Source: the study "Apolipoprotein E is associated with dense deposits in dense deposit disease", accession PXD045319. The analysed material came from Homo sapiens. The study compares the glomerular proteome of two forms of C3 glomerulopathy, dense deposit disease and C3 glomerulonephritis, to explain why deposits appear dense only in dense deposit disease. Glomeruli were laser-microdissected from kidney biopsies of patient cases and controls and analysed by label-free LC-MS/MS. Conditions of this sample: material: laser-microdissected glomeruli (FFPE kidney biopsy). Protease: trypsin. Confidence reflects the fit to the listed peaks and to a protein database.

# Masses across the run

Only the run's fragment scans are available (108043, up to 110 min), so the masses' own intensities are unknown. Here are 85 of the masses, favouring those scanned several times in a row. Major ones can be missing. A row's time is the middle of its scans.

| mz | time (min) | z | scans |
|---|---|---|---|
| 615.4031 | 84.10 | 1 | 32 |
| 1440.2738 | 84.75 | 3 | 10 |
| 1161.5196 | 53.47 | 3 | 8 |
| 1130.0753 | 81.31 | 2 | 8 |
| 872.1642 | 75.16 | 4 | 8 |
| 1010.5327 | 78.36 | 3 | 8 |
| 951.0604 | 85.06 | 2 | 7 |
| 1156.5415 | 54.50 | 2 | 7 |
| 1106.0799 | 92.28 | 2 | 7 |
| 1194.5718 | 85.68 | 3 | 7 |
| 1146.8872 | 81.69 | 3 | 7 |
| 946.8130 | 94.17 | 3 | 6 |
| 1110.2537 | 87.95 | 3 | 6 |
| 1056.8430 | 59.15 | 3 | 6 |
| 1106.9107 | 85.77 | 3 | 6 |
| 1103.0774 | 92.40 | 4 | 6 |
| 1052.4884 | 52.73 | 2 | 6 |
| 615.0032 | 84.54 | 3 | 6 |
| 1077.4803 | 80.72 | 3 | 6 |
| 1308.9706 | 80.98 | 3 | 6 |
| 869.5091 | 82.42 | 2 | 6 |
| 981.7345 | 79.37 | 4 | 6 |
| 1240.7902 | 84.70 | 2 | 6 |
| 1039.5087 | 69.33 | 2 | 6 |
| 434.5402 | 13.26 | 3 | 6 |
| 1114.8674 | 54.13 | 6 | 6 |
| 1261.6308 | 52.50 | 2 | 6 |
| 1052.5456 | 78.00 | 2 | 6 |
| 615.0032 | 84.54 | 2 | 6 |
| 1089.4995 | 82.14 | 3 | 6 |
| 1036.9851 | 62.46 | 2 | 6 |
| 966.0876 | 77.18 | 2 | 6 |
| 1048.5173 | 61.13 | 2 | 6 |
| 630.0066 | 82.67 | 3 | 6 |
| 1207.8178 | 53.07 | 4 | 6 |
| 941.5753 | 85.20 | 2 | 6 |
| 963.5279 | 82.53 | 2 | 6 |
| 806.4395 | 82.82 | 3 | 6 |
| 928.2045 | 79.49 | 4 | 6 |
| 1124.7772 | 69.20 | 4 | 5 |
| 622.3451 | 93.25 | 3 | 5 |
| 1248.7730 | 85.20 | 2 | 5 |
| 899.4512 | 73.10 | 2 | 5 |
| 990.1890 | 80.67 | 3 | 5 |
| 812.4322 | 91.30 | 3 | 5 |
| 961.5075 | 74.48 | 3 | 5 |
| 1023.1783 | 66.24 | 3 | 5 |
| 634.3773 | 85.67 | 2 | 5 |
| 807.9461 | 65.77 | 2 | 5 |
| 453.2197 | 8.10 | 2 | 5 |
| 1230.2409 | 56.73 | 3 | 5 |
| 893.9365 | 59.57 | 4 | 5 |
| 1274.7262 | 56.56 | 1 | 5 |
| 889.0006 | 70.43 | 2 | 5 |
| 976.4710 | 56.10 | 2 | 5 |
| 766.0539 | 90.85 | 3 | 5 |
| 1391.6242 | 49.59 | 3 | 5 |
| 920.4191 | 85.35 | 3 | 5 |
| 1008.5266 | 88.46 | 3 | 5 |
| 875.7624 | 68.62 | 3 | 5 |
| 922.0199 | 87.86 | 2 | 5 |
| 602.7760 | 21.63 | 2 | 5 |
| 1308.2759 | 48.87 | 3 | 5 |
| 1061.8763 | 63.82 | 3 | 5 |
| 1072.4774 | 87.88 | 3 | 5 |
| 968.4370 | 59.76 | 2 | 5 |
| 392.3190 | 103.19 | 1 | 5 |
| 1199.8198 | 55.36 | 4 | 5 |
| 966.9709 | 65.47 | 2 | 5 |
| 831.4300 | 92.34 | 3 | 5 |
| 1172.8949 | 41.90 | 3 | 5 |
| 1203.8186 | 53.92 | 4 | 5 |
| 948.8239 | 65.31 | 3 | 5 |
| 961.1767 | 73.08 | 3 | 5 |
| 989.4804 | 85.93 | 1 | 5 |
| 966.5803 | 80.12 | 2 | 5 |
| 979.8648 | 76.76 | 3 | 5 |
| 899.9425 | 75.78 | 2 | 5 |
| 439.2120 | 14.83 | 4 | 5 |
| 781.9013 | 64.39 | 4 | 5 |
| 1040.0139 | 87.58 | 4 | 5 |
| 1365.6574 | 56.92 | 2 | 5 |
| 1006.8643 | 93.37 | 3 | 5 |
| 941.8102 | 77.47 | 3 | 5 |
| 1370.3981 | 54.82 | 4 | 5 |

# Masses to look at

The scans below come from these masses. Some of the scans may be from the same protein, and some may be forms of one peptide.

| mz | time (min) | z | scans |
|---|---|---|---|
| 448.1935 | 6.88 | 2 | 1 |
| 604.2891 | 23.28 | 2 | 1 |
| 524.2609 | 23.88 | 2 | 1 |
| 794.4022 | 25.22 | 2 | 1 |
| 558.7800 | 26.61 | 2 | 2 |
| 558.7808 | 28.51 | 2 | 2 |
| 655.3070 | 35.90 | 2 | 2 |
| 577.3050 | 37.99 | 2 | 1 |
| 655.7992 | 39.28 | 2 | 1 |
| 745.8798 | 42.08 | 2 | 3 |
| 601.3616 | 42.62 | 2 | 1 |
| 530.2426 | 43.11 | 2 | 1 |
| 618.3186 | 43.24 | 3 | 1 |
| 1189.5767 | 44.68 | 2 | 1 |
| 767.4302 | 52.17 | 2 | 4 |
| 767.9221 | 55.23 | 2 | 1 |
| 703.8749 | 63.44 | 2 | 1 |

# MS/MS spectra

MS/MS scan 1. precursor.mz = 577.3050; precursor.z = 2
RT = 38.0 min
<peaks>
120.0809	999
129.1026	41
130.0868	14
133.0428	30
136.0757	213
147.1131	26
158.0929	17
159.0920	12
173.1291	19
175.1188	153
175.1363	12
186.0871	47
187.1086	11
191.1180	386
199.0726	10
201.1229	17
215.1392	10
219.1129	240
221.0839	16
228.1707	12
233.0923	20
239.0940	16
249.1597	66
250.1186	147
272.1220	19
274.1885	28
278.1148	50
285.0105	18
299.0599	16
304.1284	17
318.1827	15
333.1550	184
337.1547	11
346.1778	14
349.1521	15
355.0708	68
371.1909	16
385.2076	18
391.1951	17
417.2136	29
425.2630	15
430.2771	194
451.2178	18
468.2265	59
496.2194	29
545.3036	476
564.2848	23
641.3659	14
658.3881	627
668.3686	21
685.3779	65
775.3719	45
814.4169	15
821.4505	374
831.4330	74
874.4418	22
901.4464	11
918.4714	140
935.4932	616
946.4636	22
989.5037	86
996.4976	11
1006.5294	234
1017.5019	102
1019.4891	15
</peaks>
ID: FANYIDK[+27.9949]VR, probability 90%
From: Vimentin (VIM, P08670)
Fragment assignments: 120.0809 is imm. F, 136.0757 is imm. Y, 158.0929 is y1-NH3, 175.1188 is y1, 186.0871 is internal AN, 191.1180 is a2, 219.1129 is b2, 250.1186 is internal NY-CO, 272.1220 is internal DK[+27.9949], 274.1885 is y2, 278.1148 is internal NY, 333.1550 is b3, 349.1521 is internal ANY, 371.1909 is internal DK[+27.9949]V, 385.2076 is internal IDK[+27.9949], 391.1951 is internal NYI, 430.2771 is y3, 468.2265 is a4, 496.2194 is b4, 545.3036 is y4, 641.3659 is y5-NH3, 658.3881 is y5, 821.4505 is y6, 918.4714 is y7-NH3, 935.4932 is y7, 989.5037 is y8-NH3, 1006.5294 is y8

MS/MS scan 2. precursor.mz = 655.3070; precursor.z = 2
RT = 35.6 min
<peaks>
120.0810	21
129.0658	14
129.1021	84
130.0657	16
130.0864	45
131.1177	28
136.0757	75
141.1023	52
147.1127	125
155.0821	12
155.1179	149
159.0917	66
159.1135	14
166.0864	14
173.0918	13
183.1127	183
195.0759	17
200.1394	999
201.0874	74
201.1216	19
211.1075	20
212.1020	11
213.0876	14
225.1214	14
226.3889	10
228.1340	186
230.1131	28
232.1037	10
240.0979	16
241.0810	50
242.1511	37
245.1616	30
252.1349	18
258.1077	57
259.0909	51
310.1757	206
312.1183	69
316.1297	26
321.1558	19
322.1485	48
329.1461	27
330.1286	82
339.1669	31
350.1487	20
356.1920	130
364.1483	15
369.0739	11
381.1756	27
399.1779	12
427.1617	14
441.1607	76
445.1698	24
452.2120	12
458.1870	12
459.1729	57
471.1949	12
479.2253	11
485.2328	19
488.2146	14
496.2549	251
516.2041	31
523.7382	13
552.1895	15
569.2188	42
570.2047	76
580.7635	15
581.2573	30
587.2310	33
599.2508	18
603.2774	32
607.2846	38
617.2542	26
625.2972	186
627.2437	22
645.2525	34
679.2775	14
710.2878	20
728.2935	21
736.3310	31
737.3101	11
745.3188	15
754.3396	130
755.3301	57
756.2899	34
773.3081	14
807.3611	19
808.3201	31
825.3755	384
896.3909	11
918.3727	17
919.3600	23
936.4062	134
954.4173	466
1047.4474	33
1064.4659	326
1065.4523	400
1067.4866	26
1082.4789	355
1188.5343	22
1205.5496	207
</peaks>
ID: NLQEAEEWYK, probability 99%
From: Vimentin (VIM, P08670) (or a close relative)
Fragment assignments: 129.1021 is y1-H2O, 130.0864 is y1-NH3, 136.0757 is imm. Y, 147.1127 is y1, 159.0917 is imm. W, 173.0918 is internal EA-CO, 200.1394 is a2, 201.0874 is internal EA, 211.1075 is b2-NH3, 228.1340 is b2, 230.1131 is internal QE-CO, 240.0979 is internal QE-H2O, 241.0810 is internal EE-H2O, 242.1511 is internal LQ, 258.1077 is internal QE, 259.0909 is internal EE, 310.1757 is y2, 312.1183 is internal EAE-H2O, 316.1297 is internal EW, 329.1461 is internal QEA, 330.1286 is internal EAE, 339.1669 is b3-NH3, 350.1487 is internal WY, 356.1920 is b3, 427.1617 is internal EEW-H2O, 445.1698 is internal EEW, 458.1870 is internal QEAE, 459.1729 is internal EAEE, 479.2253 is y3-NH3, 485.2328 is b4, 496.2549 is y3, 516.2041 is internal AEEW, 607.2846 is y4-H2O, 625.2972 is y4, 736.3310 is y5-H2O, 737.3101 is y5-NH3, 754.3396 is y5, 807.3611 is y6-H2O, 825.3755 is y6, 936.4062 is y7-H2O, 954.4173 is y7, 1064.4659 is y8-H2O, 1065.4523 is y8-NH3, 1082.4789 is y8

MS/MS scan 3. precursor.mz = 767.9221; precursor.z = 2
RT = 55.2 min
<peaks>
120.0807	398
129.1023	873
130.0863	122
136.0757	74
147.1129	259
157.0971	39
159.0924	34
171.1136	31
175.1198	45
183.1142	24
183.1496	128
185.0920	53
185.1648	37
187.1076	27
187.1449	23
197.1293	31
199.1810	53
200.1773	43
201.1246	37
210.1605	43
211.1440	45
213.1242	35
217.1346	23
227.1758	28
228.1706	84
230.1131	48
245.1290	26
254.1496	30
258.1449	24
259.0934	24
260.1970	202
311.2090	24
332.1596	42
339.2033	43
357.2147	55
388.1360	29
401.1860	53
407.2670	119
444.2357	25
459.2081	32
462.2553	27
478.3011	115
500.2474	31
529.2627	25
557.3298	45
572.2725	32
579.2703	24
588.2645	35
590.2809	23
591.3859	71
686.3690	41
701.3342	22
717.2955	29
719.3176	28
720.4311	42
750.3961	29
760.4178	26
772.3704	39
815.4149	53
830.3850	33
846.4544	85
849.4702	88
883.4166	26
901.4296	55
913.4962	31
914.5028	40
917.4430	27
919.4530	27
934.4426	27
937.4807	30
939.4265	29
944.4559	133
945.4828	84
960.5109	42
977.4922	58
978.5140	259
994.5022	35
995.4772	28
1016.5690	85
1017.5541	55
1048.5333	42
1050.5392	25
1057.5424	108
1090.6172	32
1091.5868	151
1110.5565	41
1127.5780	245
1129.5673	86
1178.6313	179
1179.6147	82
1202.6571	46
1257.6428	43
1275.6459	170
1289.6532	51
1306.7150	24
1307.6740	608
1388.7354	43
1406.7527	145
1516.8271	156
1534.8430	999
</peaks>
ID: KVESLQ[+0.9840]EEIAFLK, probability 99%
From: Vimentin (VIM, P08670)
Fragment assignments: 120.0807 is imm. F, 129.1023 is y1-H2O, 130.0863 is y1-NH3, 147.1129 is y1, 183.1142 is internal SL-H2O, 200.1773 is a2, 201.1246 is internal SL, 210.1605 is b2-H2O, 211.1440 is b2-NH3, 228.1706 is b2, 259.0934 is internal Q[+0.9840]E, 260.1970 is y2, 339.2033 is b3-H2O, 357.2147 is b3, 388.1360 is internal Q[+0.9840]EE, 407.2670 is y3, 459.2081 is internal ESLQ[+0.9840], 478.3011 is y4, 557.3298 is b5, 591.3859 is y5, 686.3690 is b6, 720.4311 is y6, 815.4149 is b7, 849.4702 is y7, 944.4559 is b8, 960.5109 is y8-H2O, 978.5140 is y8, 1057.5424 is b9, 1178.6313 is y10, 1257.6428 is b11-H2O, 1275.6459 is b11, 1289.6532 is y11-H2O, 1307.6740 is y11, 1388.7354 is b12, 1406.7527 is y12, 1534.8430 is precursor

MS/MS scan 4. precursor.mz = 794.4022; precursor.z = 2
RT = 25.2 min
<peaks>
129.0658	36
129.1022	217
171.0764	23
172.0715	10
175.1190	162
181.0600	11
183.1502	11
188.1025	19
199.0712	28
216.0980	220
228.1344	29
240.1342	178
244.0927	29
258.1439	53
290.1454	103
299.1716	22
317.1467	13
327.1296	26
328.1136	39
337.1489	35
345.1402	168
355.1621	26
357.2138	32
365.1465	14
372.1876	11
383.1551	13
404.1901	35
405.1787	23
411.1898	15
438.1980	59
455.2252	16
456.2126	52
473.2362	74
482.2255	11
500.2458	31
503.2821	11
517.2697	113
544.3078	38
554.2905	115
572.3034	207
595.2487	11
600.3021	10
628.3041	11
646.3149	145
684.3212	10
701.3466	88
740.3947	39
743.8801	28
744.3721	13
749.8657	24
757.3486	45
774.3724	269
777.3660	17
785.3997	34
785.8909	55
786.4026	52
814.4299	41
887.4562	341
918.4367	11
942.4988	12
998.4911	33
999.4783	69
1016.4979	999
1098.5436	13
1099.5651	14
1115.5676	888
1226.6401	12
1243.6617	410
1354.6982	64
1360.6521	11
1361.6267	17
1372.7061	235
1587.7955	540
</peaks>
ID: TNEKVELQELNDR, probability 99%
From: Vimentin (VIM, P08670) (or a close relative)
Fragment assignments: 175.1190 is y1, 188.1025 is a2, 199.0712 is b2-NH3, 216.0980 is b2, 228.1344 is internal LN, 240.1342 is internal EK-H2O, 244.0927 is internal NE, 258.1439 is internal EK, 290.1454 is y2, 317.1467 is a3, 327.1296 is b3-H2O, 328.1136 is b3-NH3, 345.1402 is b3, 357.2138 is internal EKV, 372.1876 is internal NEK, 404.1901 is y3, 455.2252 is b4-H2O, 456.2126 is b4-NH3, 473.2362 is b4, 500.2458 is y4-NH3, 517.2697 is y4, 544.3078 is a5, 554.2905 is b5-H2O, 572.3034 is b5, 628.3041 is y5-H2O, 646.3149 is y5, 684.3212 is b6-NH3, 701.3466 is b6, 743.8801 is y12++, 757.3486 is y6-NH3, 774.3724 is y6, 785.3997 is precursor-H2O++, 785.8909 is precursor-NH3++, 814.4299 is b7, 887.4562 is y7, 998.4911 is y8-H2O, 999.4783 is y8-NH3, 1016.4979 is y8, 1098.5436 is y9-NH3, 1115.5676 is y9, 1226.6401 is y10-NH3, 1243.6617 is y10, 1354.6982 is y11-H2O, 1372.7061 is y11, 1587.7955 is precursor

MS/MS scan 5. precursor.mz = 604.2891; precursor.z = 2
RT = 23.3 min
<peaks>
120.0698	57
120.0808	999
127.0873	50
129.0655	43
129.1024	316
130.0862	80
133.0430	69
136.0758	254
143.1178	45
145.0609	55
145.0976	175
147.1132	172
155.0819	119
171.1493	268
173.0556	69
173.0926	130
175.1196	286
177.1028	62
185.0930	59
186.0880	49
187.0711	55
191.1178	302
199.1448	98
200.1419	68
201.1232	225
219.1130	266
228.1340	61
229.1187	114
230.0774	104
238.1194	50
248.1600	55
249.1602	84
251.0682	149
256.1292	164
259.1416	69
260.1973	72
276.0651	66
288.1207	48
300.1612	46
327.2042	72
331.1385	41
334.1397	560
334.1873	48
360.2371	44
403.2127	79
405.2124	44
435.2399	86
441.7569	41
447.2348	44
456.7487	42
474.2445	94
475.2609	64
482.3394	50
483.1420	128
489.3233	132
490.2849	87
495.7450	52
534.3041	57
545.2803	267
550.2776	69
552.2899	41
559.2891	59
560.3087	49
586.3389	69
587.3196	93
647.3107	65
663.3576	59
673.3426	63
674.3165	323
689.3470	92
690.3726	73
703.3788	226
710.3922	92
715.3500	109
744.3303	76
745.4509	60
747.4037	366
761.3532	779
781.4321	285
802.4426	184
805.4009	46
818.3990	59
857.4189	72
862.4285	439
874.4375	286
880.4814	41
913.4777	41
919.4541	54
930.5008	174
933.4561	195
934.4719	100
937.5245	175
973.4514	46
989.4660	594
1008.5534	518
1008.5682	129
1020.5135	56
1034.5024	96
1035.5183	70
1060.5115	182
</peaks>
ID: FADLSEAANRN, probability 99%
From: Vimentin (VIM, P08670)
Fragment assignments: 120.0808 is imm. F, 191.1178 is a2, 219.1130 is b2, 288.1207 is internal SEA, 334.1397 is b3, 474.2445 is y4, 545.2803 is y5, 674.3165 is y6, 744.3303 is y7-NH3, 761.3532 is y7, 857.4189 is y8-NH3, 874.4375 is y8, 989.4660 is y9, 1060.5115 is y10

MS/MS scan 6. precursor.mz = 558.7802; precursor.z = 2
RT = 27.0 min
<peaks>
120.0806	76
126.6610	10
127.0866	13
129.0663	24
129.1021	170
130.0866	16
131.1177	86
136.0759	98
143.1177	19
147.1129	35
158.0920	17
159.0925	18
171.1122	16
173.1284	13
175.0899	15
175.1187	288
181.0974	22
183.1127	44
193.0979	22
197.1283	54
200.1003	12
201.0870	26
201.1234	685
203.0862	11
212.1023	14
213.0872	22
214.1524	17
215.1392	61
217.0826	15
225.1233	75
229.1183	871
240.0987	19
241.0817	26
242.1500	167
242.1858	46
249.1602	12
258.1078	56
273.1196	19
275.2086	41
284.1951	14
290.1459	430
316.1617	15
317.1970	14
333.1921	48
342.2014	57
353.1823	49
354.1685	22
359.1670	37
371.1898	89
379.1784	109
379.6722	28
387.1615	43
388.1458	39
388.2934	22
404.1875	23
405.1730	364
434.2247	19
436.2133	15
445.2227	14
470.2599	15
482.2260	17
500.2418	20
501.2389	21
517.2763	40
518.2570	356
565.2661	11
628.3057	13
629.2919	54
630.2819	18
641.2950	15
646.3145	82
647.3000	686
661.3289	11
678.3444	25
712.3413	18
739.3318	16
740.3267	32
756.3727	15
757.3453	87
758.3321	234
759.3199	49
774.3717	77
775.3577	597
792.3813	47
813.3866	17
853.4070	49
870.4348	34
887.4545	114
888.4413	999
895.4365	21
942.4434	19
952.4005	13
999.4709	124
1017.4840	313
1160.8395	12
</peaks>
ID: VELQELN[+0.9840]DR, probability 99%
From: Vimentin (VIM, P08670) (or a close relative)
Fragment assignments: 158.0920 is y1-NH3, 175.1187 is y1, 201.1234 is a2, 229.1183 is b2, 240.0987 is internal QE-H2O, 242.1500 is internal LQ, 258.1078 is internal QE, 273.1196 is y2-NH3, 290.1459 is y2, 342.2014 is b3, 353.1823 is internal ELQ-H2O, 371.1898 is internal ELQ, 379.1784 is y6-H2O++, 379.6722 is y6-NH3++, 387.1615 is y3-H2O, 388.1458 is y3-NH3, 405.1730 is y3, 436.2133 is y7-NH3++, 470.2599 is b4, 500.2418 is y4-H2O, 518.2570 is y4, 629.2919 is y5-H2O, 647.3000 is y5, 757.3453 is y6-H2O, 758.3321 is y6-NH3, 775.3577 is y6, 870.4348 is y7-H2O, 888.4413 is y7, 942.4434 is b8, 999.4709 is y8-H2O, 1017.4840 is y8

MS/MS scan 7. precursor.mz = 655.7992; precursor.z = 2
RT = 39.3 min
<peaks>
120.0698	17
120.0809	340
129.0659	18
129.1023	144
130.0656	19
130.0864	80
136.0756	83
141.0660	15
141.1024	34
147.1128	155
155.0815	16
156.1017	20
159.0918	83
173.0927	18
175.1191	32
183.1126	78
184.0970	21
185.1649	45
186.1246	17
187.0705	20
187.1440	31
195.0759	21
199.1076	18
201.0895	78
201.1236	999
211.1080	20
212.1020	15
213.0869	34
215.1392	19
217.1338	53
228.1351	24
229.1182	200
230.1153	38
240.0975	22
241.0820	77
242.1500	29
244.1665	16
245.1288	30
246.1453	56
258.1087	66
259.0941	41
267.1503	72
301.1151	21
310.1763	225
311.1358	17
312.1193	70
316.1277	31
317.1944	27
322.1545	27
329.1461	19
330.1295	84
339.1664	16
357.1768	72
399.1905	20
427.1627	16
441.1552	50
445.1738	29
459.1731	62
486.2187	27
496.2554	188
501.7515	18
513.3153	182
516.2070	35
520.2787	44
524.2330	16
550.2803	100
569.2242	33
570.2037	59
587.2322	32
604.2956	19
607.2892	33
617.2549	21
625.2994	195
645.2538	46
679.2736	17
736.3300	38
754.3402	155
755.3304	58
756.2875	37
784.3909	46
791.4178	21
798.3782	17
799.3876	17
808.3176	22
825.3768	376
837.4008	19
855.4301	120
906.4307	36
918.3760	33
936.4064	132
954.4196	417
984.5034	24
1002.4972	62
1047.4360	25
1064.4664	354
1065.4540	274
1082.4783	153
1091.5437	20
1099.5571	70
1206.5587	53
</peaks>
Relative to scan 2, this peptide measures about 0.98 Da heavier. Shared peaks include that scan's y1, y2, y3, y4, y5, y6, y7 and y8. Moved by the same mass: that scan's b2 to 229.1182, b3 to 357.1768, b4 to 486.2187.
ID: N[+0.9840]LQEAEEWYK, probability 99%
From: Vimentin (VIM, P08670) (or a close relative)
Fragment assignments: 129.1023 is y1-H2O, 130.0864 is y1-NH3, 136.0756 is imm. Y, 147.1128 is y1, 159.0918 is imm. W, 201.1236 is a2, 211.1080 is b2-H2O, 229.1182 is b2, 230.1153 is internal QE-CO, 240.0975 is internal QE-H2O, 241.0820 is internal EE-H2O, 242.1500 is internal LQ, 258.1087 is internal QE, 259.0941 is internal EE, 310.1763 is y2, 311.1358 is internal QEA-H2O, 312.1193 is internal EAE-H2O, 316.1277 is internal EW, 329.1461 is internal QEA, 330.1295 is internal EAE, 339.1664 is b3-H2O, 357.1768 is b3, 427.1627 is internal EEW-H2O, 445.1738 is internal EEW, 459.1731 is internal EAEE, 486.2187 is b4, 496.2554 is y3, 516.2070 is internal AEEW, 607.2892 is y4-H2O, 625.2994 is y4, 736.3300 is y5-H2O, 754.3402 is y5, 825.3768 is y6, 936.4064 is y7-H2O, 954.4196 is y7, 1064.4664 is y8-H2O, 1065.4540 is y8-NH3, 1082.4783 is y8

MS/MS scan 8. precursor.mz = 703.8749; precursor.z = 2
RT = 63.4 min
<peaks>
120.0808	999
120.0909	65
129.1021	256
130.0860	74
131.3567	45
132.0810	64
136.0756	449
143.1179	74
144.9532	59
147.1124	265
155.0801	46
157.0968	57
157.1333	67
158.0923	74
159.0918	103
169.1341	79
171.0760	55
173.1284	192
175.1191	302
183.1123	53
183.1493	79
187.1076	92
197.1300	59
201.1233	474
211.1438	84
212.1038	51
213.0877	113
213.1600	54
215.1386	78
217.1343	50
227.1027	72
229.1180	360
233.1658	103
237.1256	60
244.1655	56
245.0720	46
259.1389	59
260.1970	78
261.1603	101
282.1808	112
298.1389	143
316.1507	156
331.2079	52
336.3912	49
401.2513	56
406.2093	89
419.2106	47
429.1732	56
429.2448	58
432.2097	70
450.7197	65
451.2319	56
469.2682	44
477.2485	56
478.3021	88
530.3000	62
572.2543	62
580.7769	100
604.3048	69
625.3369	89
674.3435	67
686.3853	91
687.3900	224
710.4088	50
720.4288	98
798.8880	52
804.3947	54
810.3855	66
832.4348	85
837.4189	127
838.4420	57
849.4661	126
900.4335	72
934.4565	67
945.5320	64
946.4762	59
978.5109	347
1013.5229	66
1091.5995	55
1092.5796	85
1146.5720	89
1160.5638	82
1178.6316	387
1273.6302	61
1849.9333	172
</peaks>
Against scan 3, this peptide measures about 128.09 Da lighter. Shared peaks include scan 3's y1, y2, y4, y6, y7, y8 and y10. Moved by the same mass: that scan's b3 to 229.1180 (b2 here).
ID: VESLQ[+0.9840]EEIAFLK, probability 99%
From: Vimentin (VIM, P08670)
Fragment assignments: 120.0808 is imm. F, 129.1021 is y1-H2O, 130.0860 is y1-NH3, 147.1124 is y1, 201.1233 is a2, 229.1180 is b2, 260.1970 is y2, 298.1389 is b3-H2O, 316.1507 is b3, 478.3021 is y4, 720.4288 is y6, 849.4661 is y7, 978.5109 is y8, 1091.5995 is y9, 1178.6316 is y10

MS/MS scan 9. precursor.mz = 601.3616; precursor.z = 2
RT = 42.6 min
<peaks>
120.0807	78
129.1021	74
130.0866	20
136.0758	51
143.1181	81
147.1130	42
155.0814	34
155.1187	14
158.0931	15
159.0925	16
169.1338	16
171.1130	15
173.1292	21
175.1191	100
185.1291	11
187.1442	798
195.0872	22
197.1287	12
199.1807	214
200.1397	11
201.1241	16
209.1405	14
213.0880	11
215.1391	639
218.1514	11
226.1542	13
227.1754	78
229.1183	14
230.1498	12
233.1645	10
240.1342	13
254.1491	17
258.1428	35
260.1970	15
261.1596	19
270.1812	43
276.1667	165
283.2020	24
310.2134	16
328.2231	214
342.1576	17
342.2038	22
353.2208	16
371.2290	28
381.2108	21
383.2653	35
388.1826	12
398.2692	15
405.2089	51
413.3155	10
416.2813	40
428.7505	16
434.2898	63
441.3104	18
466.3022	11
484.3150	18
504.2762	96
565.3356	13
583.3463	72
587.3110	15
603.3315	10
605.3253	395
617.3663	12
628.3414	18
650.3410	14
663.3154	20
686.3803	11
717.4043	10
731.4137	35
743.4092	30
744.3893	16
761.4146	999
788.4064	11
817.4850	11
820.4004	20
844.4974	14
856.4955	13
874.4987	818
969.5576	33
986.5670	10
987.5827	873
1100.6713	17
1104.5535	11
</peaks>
ID: TLLIK[+27.9949]TVETR, probability 90%
From: Vimentin (VIM, P08670)
Fragment assignments: 158.0931 is y1-NH3, 173.1292 is internal TV-CO, 175.1191 is y1, 187.1442 is a2, 197.1287 is b2-H2O, 199.1807 is internal LL-CO, 201.1241 is internal TV, 215.1391 is b2, 227.1754 is internal LL, 229.1183 is internal VE, 230.1498 is internal K[+27.9949]T-CO, 240.1342 is internal K[+27.9949]T-H2O, 258.1428 is internal K[+27.9949]T, 270.1812 is internal IK[+27.9949], 276.1667 is y2, 310.2134 is b3-H2O, 328.2231 is b3, 353.2208 is internal IK[+27.9949]T-H2O, 371.2290 is internal IK[+27.9949]T, 381.2108 is y6++, 383.2653 is internal LIK[+27.9949], 388.1826 is y3-NH3, 405.2089 is y3, 413.3155 is a4, 428.7505 is y7-H2O++, 441.3104 is b4, 484.3150 is internal LIK[+27.9949]T, 504.2762 is y4, 587.3110 is y5-H2O, 605.3253 is y5, 743.4092 is y6-H2O, 744.3893 is y6-NH3, 761.4146 is y6, 856.4955 is y7-H2O, 874.4987 is y7, 987.5827 is y8, 1100.6713 is y9

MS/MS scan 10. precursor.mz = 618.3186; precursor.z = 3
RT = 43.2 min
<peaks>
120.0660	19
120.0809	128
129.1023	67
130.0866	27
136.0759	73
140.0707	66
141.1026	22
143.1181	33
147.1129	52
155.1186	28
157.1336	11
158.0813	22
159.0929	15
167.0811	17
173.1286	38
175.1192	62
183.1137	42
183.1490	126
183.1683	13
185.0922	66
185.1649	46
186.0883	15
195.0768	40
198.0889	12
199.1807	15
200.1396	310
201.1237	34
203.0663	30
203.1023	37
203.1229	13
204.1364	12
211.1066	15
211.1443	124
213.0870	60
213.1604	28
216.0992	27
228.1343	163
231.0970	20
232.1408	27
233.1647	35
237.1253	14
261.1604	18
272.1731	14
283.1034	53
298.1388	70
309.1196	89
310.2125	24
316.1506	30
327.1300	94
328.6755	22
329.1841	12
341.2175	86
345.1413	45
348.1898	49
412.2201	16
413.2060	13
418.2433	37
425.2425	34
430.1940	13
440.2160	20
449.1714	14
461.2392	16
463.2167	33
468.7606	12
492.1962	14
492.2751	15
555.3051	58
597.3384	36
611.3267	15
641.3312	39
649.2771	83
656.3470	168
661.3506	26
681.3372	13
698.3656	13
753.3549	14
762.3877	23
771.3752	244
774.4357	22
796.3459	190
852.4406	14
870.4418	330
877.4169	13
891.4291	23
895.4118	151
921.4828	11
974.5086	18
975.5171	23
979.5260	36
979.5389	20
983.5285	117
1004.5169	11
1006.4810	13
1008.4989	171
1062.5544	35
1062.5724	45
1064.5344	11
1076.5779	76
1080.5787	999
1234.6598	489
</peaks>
ID: ETNLDSLPLVDTHSK[+27.9949]R, probability 85%
From: Vimentin (VIM, P08670)
Fragment assignments: 175.1192 is y1, 203.1023 is a2, 213.0870 is b2-H2O, 231.0970 is b2, 298.1388 is internal LDS-H2O, 310.2125 is internal PLV, 316.1506 is internal LDS, 327.1300 is b3-H2O, 328.6755 is y5++, 329.1841 is internal TNL, 345.1413 is b3, 413.2060 is internal DSLP, 418.2433 is y3, 425.2425 is internal PLVD, 430.1940 is internal NLDS, 440.2160 is b4-H2O, 492.2751 is y8++, 555.3051 is y4, 597.3384 is y10++, 656.3470 is y5, 698.3656 is y12++, 753.3549 is y6-H2O, 771.3752 is y6, 852.4406 is y7-H2O, 870.4418 is y7, 983.5285 is y8, 1062.5724 is y9-H2O, 1080.5787 is y9

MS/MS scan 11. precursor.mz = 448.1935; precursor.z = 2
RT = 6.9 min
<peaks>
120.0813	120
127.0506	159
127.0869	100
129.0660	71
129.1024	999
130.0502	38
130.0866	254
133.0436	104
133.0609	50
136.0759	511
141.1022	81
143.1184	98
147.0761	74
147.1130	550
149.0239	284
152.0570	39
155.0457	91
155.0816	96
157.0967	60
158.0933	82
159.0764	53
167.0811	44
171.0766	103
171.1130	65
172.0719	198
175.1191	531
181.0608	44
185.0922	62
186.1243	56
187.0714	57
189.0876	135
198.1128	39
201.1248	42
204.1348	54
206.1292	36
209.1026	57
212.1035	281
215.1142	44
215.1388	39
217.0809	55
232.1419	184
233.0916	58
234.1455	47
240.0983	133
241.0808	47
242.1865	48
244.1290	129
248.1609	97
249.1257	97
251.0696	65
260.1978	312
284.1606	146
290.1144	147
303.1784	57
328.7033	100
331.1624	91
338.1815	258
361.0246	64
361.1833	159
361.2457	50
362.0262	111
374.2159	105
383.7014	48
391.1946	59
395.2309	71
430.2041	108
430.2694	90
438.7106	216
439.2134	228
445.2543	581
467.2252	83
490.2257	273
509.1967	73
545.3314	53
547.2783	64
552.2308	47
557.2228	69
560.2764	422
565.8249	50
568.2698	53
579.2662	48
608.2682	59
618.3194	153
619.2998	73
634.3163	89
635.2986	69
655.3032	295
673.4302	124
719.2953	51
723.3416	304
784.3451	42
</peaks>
ID: [-17.0265]-QESTEYR, probability 99%
From: Vimentin (VIM, P08670)
Fragment assignments: 136.0759 is imm. Y, 158.0933 is y1-NH3, 175.1191 is y1, 241.0808 is b2, 338.1815 is y2, 467.2252 is y3, 568.2698 is y4, 655.3032 is y5, 784.3451 is y6

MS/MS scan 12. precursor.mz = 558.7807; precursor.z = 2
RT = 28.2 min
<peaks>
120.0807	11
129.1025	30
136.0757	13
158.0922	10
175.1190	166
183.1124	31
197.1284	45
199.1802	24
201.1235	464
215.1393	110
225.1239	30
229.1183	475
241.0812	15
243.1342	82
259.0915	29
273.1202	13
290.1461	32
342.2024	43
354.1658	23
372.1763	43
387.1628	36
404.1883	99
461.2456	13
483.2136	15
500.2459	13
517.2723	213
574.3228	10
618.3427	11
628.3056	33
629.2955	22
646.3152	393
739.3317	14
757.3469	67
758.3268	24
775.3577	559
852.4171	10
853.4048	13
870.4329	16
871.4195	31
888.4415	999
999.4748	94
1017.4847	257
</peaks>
Same precursor as scan 6. A modification may sit on another residue here, which would move the fragments between the two sites. Shared peaks include that scan's b2, b3, y1, y2, y6, y7 and y8.
ID: VELQ[+0.9840]ELNDR, probability 99%
From: Vimentin (VIM, P08670) (or a close relative)
Fragment assignments: 158.0922 is y1-NH3, 175.1190 is y1, 201.1235 is a2, 215.1393 is internal EL-CO, 225.1239 is internal EL-H2O, 229.1183 is b2, 241.0812 is internal Q[+0.9840]E-H2O, 243.1342 is internal EL, 259.0915 is internal Q[+0.9840]E, 273.1202 is y2-NH3, 290.1461 is y2, 342.2024 is b3, 354.1658 is internal ELQ[+0.9840]-H2O, 372.1763 is internal ELQ[+0.9840], 387.1628 is y3-NH3, 404.1883 is y3, 500.2459 is y4-NH3, 517.2723 is y4, 628.3056 is y5-H2O, 646.3152 is y5, 757.3469 is y6-H2O, 758.3268 is y6-NH3, 775.3577 is y6, 870.4329 is y7-H2O, 871.4195 is y7-NH3, 888.4415 is y7, 999.4748 is y8-H2O, 1017.4847 is y8

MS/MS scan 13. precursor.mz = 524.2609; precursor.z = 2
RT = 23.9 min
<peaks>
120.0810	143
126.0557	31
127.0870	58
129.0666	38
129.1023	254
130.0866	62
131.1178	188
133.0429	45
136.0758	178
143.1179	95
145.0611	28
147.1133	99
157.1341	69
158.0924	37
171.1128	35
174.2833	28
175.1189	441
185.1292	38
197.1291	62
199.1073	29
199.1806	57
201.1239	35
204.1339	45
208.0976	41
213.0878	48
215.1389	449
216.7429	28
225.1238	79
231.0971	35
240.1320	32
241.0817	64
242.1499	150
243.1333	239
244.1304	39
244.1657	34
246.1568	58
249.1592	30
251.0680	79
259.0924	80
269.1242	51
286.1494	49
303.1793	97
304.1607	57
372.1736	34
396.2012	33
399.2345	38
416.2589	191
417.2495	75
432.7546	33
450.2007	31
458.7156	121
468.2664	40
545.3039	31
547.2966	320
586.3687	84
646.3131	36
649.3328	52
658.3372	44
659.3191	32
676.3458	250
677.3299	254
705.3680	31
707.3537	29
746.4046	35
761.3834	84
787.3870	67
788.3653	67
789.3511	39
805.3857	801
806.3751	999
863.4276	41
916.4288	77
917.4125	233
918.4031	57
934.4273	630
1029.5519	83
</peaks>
ID: LQ[+0.9840]EEMLQR, probability 95%
From: Vimentin (VIM, P08670)
Fragment assignments: 158.0924 is y1-NH3, 175.1189 is y1, 215.1389 is a2, 225.1238 is b2-H2O, 231.0971 is internal Q[+0.9840]E-CO, 241.0817 is internal Q[+0.9840]E-H2O, 242.1499 is internal LQ, 243.1333 is b2, 259.0924 is internal Q[+0.9840]E, 286.1494 is y2-NH3, 303.1793 is y2, 372.1736 is b3, 399.2345 is y3-NH3, 416.2589 is y3, 458.7156 is y7-H2O++, 547.2966 is y4, 658.3372 is y5-H2O, 659.3191 is y5-NH3, 676.3458 is y5, 787.3870 is y6-H2O, 788.3653 is y6-NH3, 805.3857 is y6, 916.4288 is y7-H2O, 917.4125 is y7-NH3, 934.4273 is y7

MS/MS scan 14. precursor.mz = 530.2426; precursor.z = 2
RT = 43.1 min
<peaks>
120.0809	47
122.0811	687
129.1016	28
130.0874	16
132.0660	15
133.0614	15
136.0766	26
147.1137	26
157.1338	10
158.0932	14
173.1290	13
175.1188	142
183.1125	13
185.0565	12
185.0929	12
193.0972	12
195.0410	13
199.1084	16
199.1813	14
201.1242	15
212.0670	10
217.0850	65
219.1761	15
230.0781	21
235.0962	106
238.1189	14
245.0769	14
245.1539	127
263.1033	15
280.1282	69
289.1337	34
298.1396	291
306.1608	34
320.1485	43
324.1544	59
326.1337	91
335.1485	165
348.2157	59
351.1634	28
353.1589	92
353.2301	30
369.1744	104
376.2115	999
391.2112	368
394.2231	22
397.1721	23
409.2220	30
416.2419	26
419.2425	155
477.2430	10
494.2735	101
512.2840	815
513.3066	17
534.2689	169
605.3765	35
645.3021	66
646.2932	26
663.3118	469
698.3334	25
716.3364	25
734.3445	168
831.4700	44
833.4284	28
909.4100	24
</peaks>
ID: DN[-17.0265]LAEDIMR, probability 65%
From: Vimentin (VIM, P08670), if the peptide is right
Fragment assignments: 158.0932 is y1-NH3, 175.1188 is y1, 185.0565 is a2, 195.0410 is b2-H2O, 289.1337 is y2-NH3, 298.1396 is a3, 306.1608 is y2, 326.1337 is b3, 369.1744 is a4, 397.1721 is b4, 419.2425 is y3, 534.2689 is y4, 645.3021 is y5-H2O, 663.3118 is y5, 716.3364 is y6-H2O, 734.3445 is y6

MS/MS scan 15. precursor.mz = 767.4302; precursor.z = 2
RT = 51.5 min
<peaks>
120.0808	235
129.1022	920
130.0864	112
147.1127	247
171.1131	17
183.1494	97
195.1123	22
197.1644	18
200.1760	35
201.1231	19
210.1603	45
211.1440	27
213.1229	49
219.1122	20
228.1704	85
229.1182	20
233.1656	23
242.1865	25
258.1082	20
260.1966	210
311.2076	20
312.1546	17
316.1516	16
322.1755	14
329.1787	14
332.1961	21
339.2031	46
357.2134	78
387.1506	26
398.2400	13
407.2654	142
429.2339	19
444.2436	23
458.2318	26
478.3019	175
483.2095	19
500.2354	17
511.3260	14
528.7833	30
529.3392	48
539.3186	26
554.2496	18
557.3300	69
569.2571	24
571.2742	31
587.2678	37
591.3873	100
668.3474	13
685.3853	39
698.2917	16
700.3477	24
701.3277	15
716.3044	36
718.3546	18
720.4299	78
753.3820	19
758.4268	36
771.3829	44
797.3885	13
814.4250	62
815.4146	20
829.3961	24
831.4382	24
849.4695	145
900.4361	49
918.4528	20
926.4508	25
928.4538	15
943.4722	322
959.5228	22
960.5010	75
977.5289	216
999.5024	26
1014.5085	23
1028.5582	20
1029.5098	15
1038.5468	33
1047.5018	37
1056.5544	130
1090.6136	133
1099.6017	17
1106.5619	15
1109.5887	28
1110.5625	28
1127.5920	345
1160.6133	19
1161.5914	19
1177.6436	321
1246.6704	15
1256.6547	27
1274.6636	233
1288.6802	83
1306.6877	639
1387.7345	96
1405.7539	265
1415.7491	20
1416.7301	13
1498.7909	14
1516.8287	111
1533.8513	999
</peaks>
Against scan 3, this peptide measures about 0.98 Da lighter. Recurring here: that scan's b5, y1, y2, y3, y4, y5, y6 and y7. Shifted by that mass: scan 3's b6 to 685.3853, b7 to 814.4250, b8 to 943.4722, b9 to 1056.5544, b11 to 1274.6636.
ID: KVESLQEEIAFLK, probability 99%
From: Vimentin (VIM, P08670)
Fragment assignments: 120.0808 is imm. F, 129.1022 is y1-H2O, 130.0864 is y1-NH3, 147.1127 is y1, 200.1760 is a2, 201.1231 is internal SL, 210.1603 is b2-H2O, 211.1440 is b2-NH3, 219.1122 is internal AF, 228.1704 is b2, 229.1182 is internal VE, 242.1865 is y2-H2O, 258.1082 is internal QE, 260.1966 is y2, 316.1516 is internal VES, 329.1787 is internal SLQ, 332.1961 is internal IAF, 339.2031 is b3-H2O, 357.2134 is b3, 387.1506 is internal QEE, 407.2654 is y3, 429.2339 is internal VESL, 444.2436 is b4, 478.3019 is y4, 500.2354 is internal LQEE, 528.7833 is b9++, 539.3186 is b5-H2O, 557.3300 is b5, 591.3873 is y5, 685.3853 is b6, 720.4299 is y6, 758.4268 is precursor-H2O++, 814.4250 is b7, 849.4695 is y7, 926.4508 is b8-NH3, 943.4722 is b8, 959.5228 is y8-H2O, 960.5010 is y8-NH3, 977.5289 is y8, 1028.5582 is a9, 1038.5468 is b9-H2O, 1056.5544 is b9, 1090.6136 is y9, 1099.6017 is a10, 1109.5887 is b10-H2O, 1110.5625 is b10-NH3, 1127.5920 is b10, 1160.6133 is y10-NH3, 1177.6436 is y10, 1246.6704 is a11, 1256.6547 is b11-H2O, 1274.6636 is b11, 1288.6802 is y11-H2O, 1306.6877 is y11, 1387.7345 is b12, 1405.7539 is y12, 1533.8513 is precursor

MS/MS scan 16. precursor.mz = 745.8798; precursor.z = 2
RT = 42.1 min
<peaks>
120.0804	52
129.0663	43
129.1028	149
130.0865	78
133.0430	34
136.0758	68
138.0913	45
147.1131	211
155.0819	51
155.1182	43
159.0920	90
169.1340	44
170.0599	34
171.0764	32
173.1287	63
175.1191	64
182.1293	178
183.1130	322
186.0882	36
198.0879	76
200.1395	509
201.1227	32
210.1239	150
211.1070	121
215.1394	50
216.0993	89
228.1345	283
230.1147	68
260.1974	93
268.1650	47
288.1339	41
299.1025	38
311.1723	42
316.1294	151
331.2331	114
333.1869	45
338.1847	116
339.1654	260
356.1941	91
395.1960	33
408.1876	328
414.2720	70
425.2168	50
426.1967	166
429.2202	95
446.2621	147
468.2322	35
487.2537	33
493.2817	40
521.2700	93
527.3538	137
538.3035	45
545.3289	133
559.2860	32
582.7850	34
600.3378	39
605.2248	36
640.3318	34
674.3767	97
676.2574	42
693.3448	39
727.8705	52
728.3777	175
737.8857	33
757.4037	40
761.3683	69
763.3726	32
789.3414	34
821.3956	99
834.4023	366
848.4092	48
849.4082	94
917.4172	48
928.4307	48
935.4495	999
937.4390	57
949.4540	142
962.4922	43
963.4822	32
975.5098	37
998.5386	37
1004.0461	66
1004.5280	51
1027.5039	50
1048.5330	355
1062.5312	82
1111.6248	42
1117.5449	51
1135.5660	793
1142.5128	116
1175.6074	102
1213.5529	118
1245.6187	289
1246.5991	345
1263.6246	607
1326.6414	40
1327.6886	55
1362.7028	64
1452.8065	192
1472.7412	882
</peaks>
ID: QVQSLTC[+57.0215]EVDALK, probability 99%
From: Vimentin (VIM, P08670)
Fragment assignments: 129.1028 is y1-H2O, 130.0865 is y1-NH3, 133.0430 is imm. C(cam), 147.1131 is y1, 173.1287 is internal SL-CO, 183.1130 is internal SL-H2O, 198.0879 is internal QS-H2O, 200.1395 is a2, 201.1227 is internal SL, 210.1239 is b2-H2O, 211.1070 is b2-NH3, 215.1394 is internal LT, 216.0993 is internal QS, 228.1345 is b2, 260.1974 is y2, 331.2331 is y3, 338.1847 is b3-H2O, 339.1654 is b3-NH3, 356.1941 is b3, 425.2168 is b4-H2O, 426.1967 is b4-NH3, 446.2621 is y4, 468.2322 is y8++, 538.3035 is b5-H2O, 545.3289 is y5, 559.2860 is y10-H2O++, 640.3318 is b6-NH3, 674.3767 is y6, 834.4023 is y7, 928.4307 is b8-H2O, 935.4495 is y8, 1048.5330 is y9, 1117.5449 is y10-H2O, 1135.5660 is y10, 1142.5128 is b10-H2O, 1213.5529 is b11-H2O, 1245.6187 is y11-H2O, 1246.5991 is y11-NH3, 1263.6246 is y11, 1326.6414 is b12-H2O, 1362.7028 is y12

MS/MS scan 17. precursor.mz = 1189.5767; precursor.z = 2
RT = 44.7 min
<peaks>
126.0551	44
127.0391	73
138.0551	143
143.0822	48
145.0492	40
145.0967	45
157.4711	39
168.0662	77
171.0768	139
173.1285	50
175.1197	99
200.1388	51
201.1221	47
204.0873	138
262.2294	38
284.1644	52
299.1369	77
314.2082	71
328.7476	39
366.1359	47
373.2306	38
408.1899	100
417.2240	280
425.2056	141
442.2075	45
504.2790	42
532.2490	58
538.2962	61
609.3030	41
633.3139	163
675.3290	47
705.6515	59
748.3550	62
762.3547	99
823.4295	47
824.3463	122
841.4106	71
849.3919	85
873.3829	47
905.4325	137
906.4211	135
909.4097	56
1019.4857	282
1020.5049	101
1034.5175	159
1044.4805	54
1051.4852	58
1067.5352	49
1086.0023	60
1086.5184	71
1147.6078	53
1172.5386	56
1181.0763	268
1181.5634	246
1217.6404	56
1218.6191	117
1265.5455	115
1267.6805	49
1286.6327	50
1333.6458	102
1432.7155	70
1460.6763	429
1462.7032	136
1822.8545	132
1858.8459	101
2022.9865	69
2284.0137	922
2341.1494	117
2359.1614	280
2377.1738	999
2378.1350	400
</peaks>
Compared with scan 16, the neutral mass is about 887.39 Da heavier. Shifted by that mass: scan 16's y1 to 1034.5175 (y9 here), y2 to 1147.6078 (y10 here), y3 to 1218.6191 (y11 here), y4 to 1333.6458 (y12 here), y5 to 1432.7155 (y13 here).
ID: QVQSLTC[+57.0215]EVDALKGTN[+0.9840]ESLER, probability 99%
From: Vimentin (VIM, P08670)
Fragment assignments: 175.1197 is y1, 200.1388 is a2, 504.2790 is y4, 538.2962 is b5-H2O, 633.3139 is y5, 748.3550 is y6, 849.3919 is y7, 906.4211 is y8, 1034.5175 is y9, 1147.6078 is y10, 1181.0763 is precursor-NH3++, 1218.6191 is y11, 1333.6458 is y12, 1432.7155 is y13, 1822.8545 is y16, 2022.9865 is y18

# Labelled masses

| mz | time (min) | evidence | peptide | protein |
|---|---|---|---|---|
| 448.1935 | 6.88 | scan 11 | [-17.0265]-QESTEYR | VIM |
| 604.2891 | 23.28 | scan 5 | FADLSEAANRN | VIM |
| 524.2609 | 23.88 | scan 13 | LQ[+0.9840]EEMLQR | VIM |
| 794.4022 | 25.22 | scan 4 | TNEKVELQELNDR | VIM (or a close relative) |
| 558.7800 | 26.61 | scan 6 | VELQELN[+0.9840]DR | VIM (or a close relative) |
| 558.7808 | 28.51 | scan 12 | VELQ[+0.9840]ELNDR | VIM (or a close relative) |
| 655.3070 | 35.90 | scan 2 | NLQEAEEWYK | VIM (or a close relative) |
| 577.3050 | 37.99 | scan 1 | FANYIDK[+27.9949]VR | VIM |
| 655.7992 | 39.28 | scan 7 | N[+0.9840]LQEAEEWYK | VIM (or a close relative) |
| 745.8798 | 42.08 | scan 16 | QVQSLTC[+57.0215]EVDALK | VIM |
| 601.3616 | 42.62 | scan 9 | TLLIK[+27.9949]TVETR | VIM |
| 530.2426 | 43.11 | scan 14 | DN[-17.0265]LAEDIMR (uncertain) | VIM, if the peptide is right |
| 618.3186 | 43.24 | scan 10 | ETNLDSLPLVDTHSK[+27.9949]R | VIM |
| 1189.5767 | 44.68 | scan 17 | QVQSLTC[+57.0215]EVDALKGTN[+0.9840]ESLER | VIM |
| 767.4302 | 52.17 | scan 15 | KVESLQEEIAFLK | VIM |
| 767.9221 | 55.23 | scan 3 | KVESLQ[+0.9840]EEIAFLK | VIM |
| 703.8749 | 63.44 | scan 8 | VESLQ[+0.9840]EEIAFLK | VIM |

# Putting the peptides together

- Scans 1, 2, 3, 4, 5, 6, 7, 8, 9, 10, 11, 12, 13, 15, 16 and 17: 13 peptides of Vimentin (VIM, P08670). These scans cover residues 101-122, 189-196, 223-235, 283-292, 295-305, 314-320, 322-342 and 425-450 of its 466 residues. 3 of the peptides could also come from a close relative. Scan 14 may belong here too.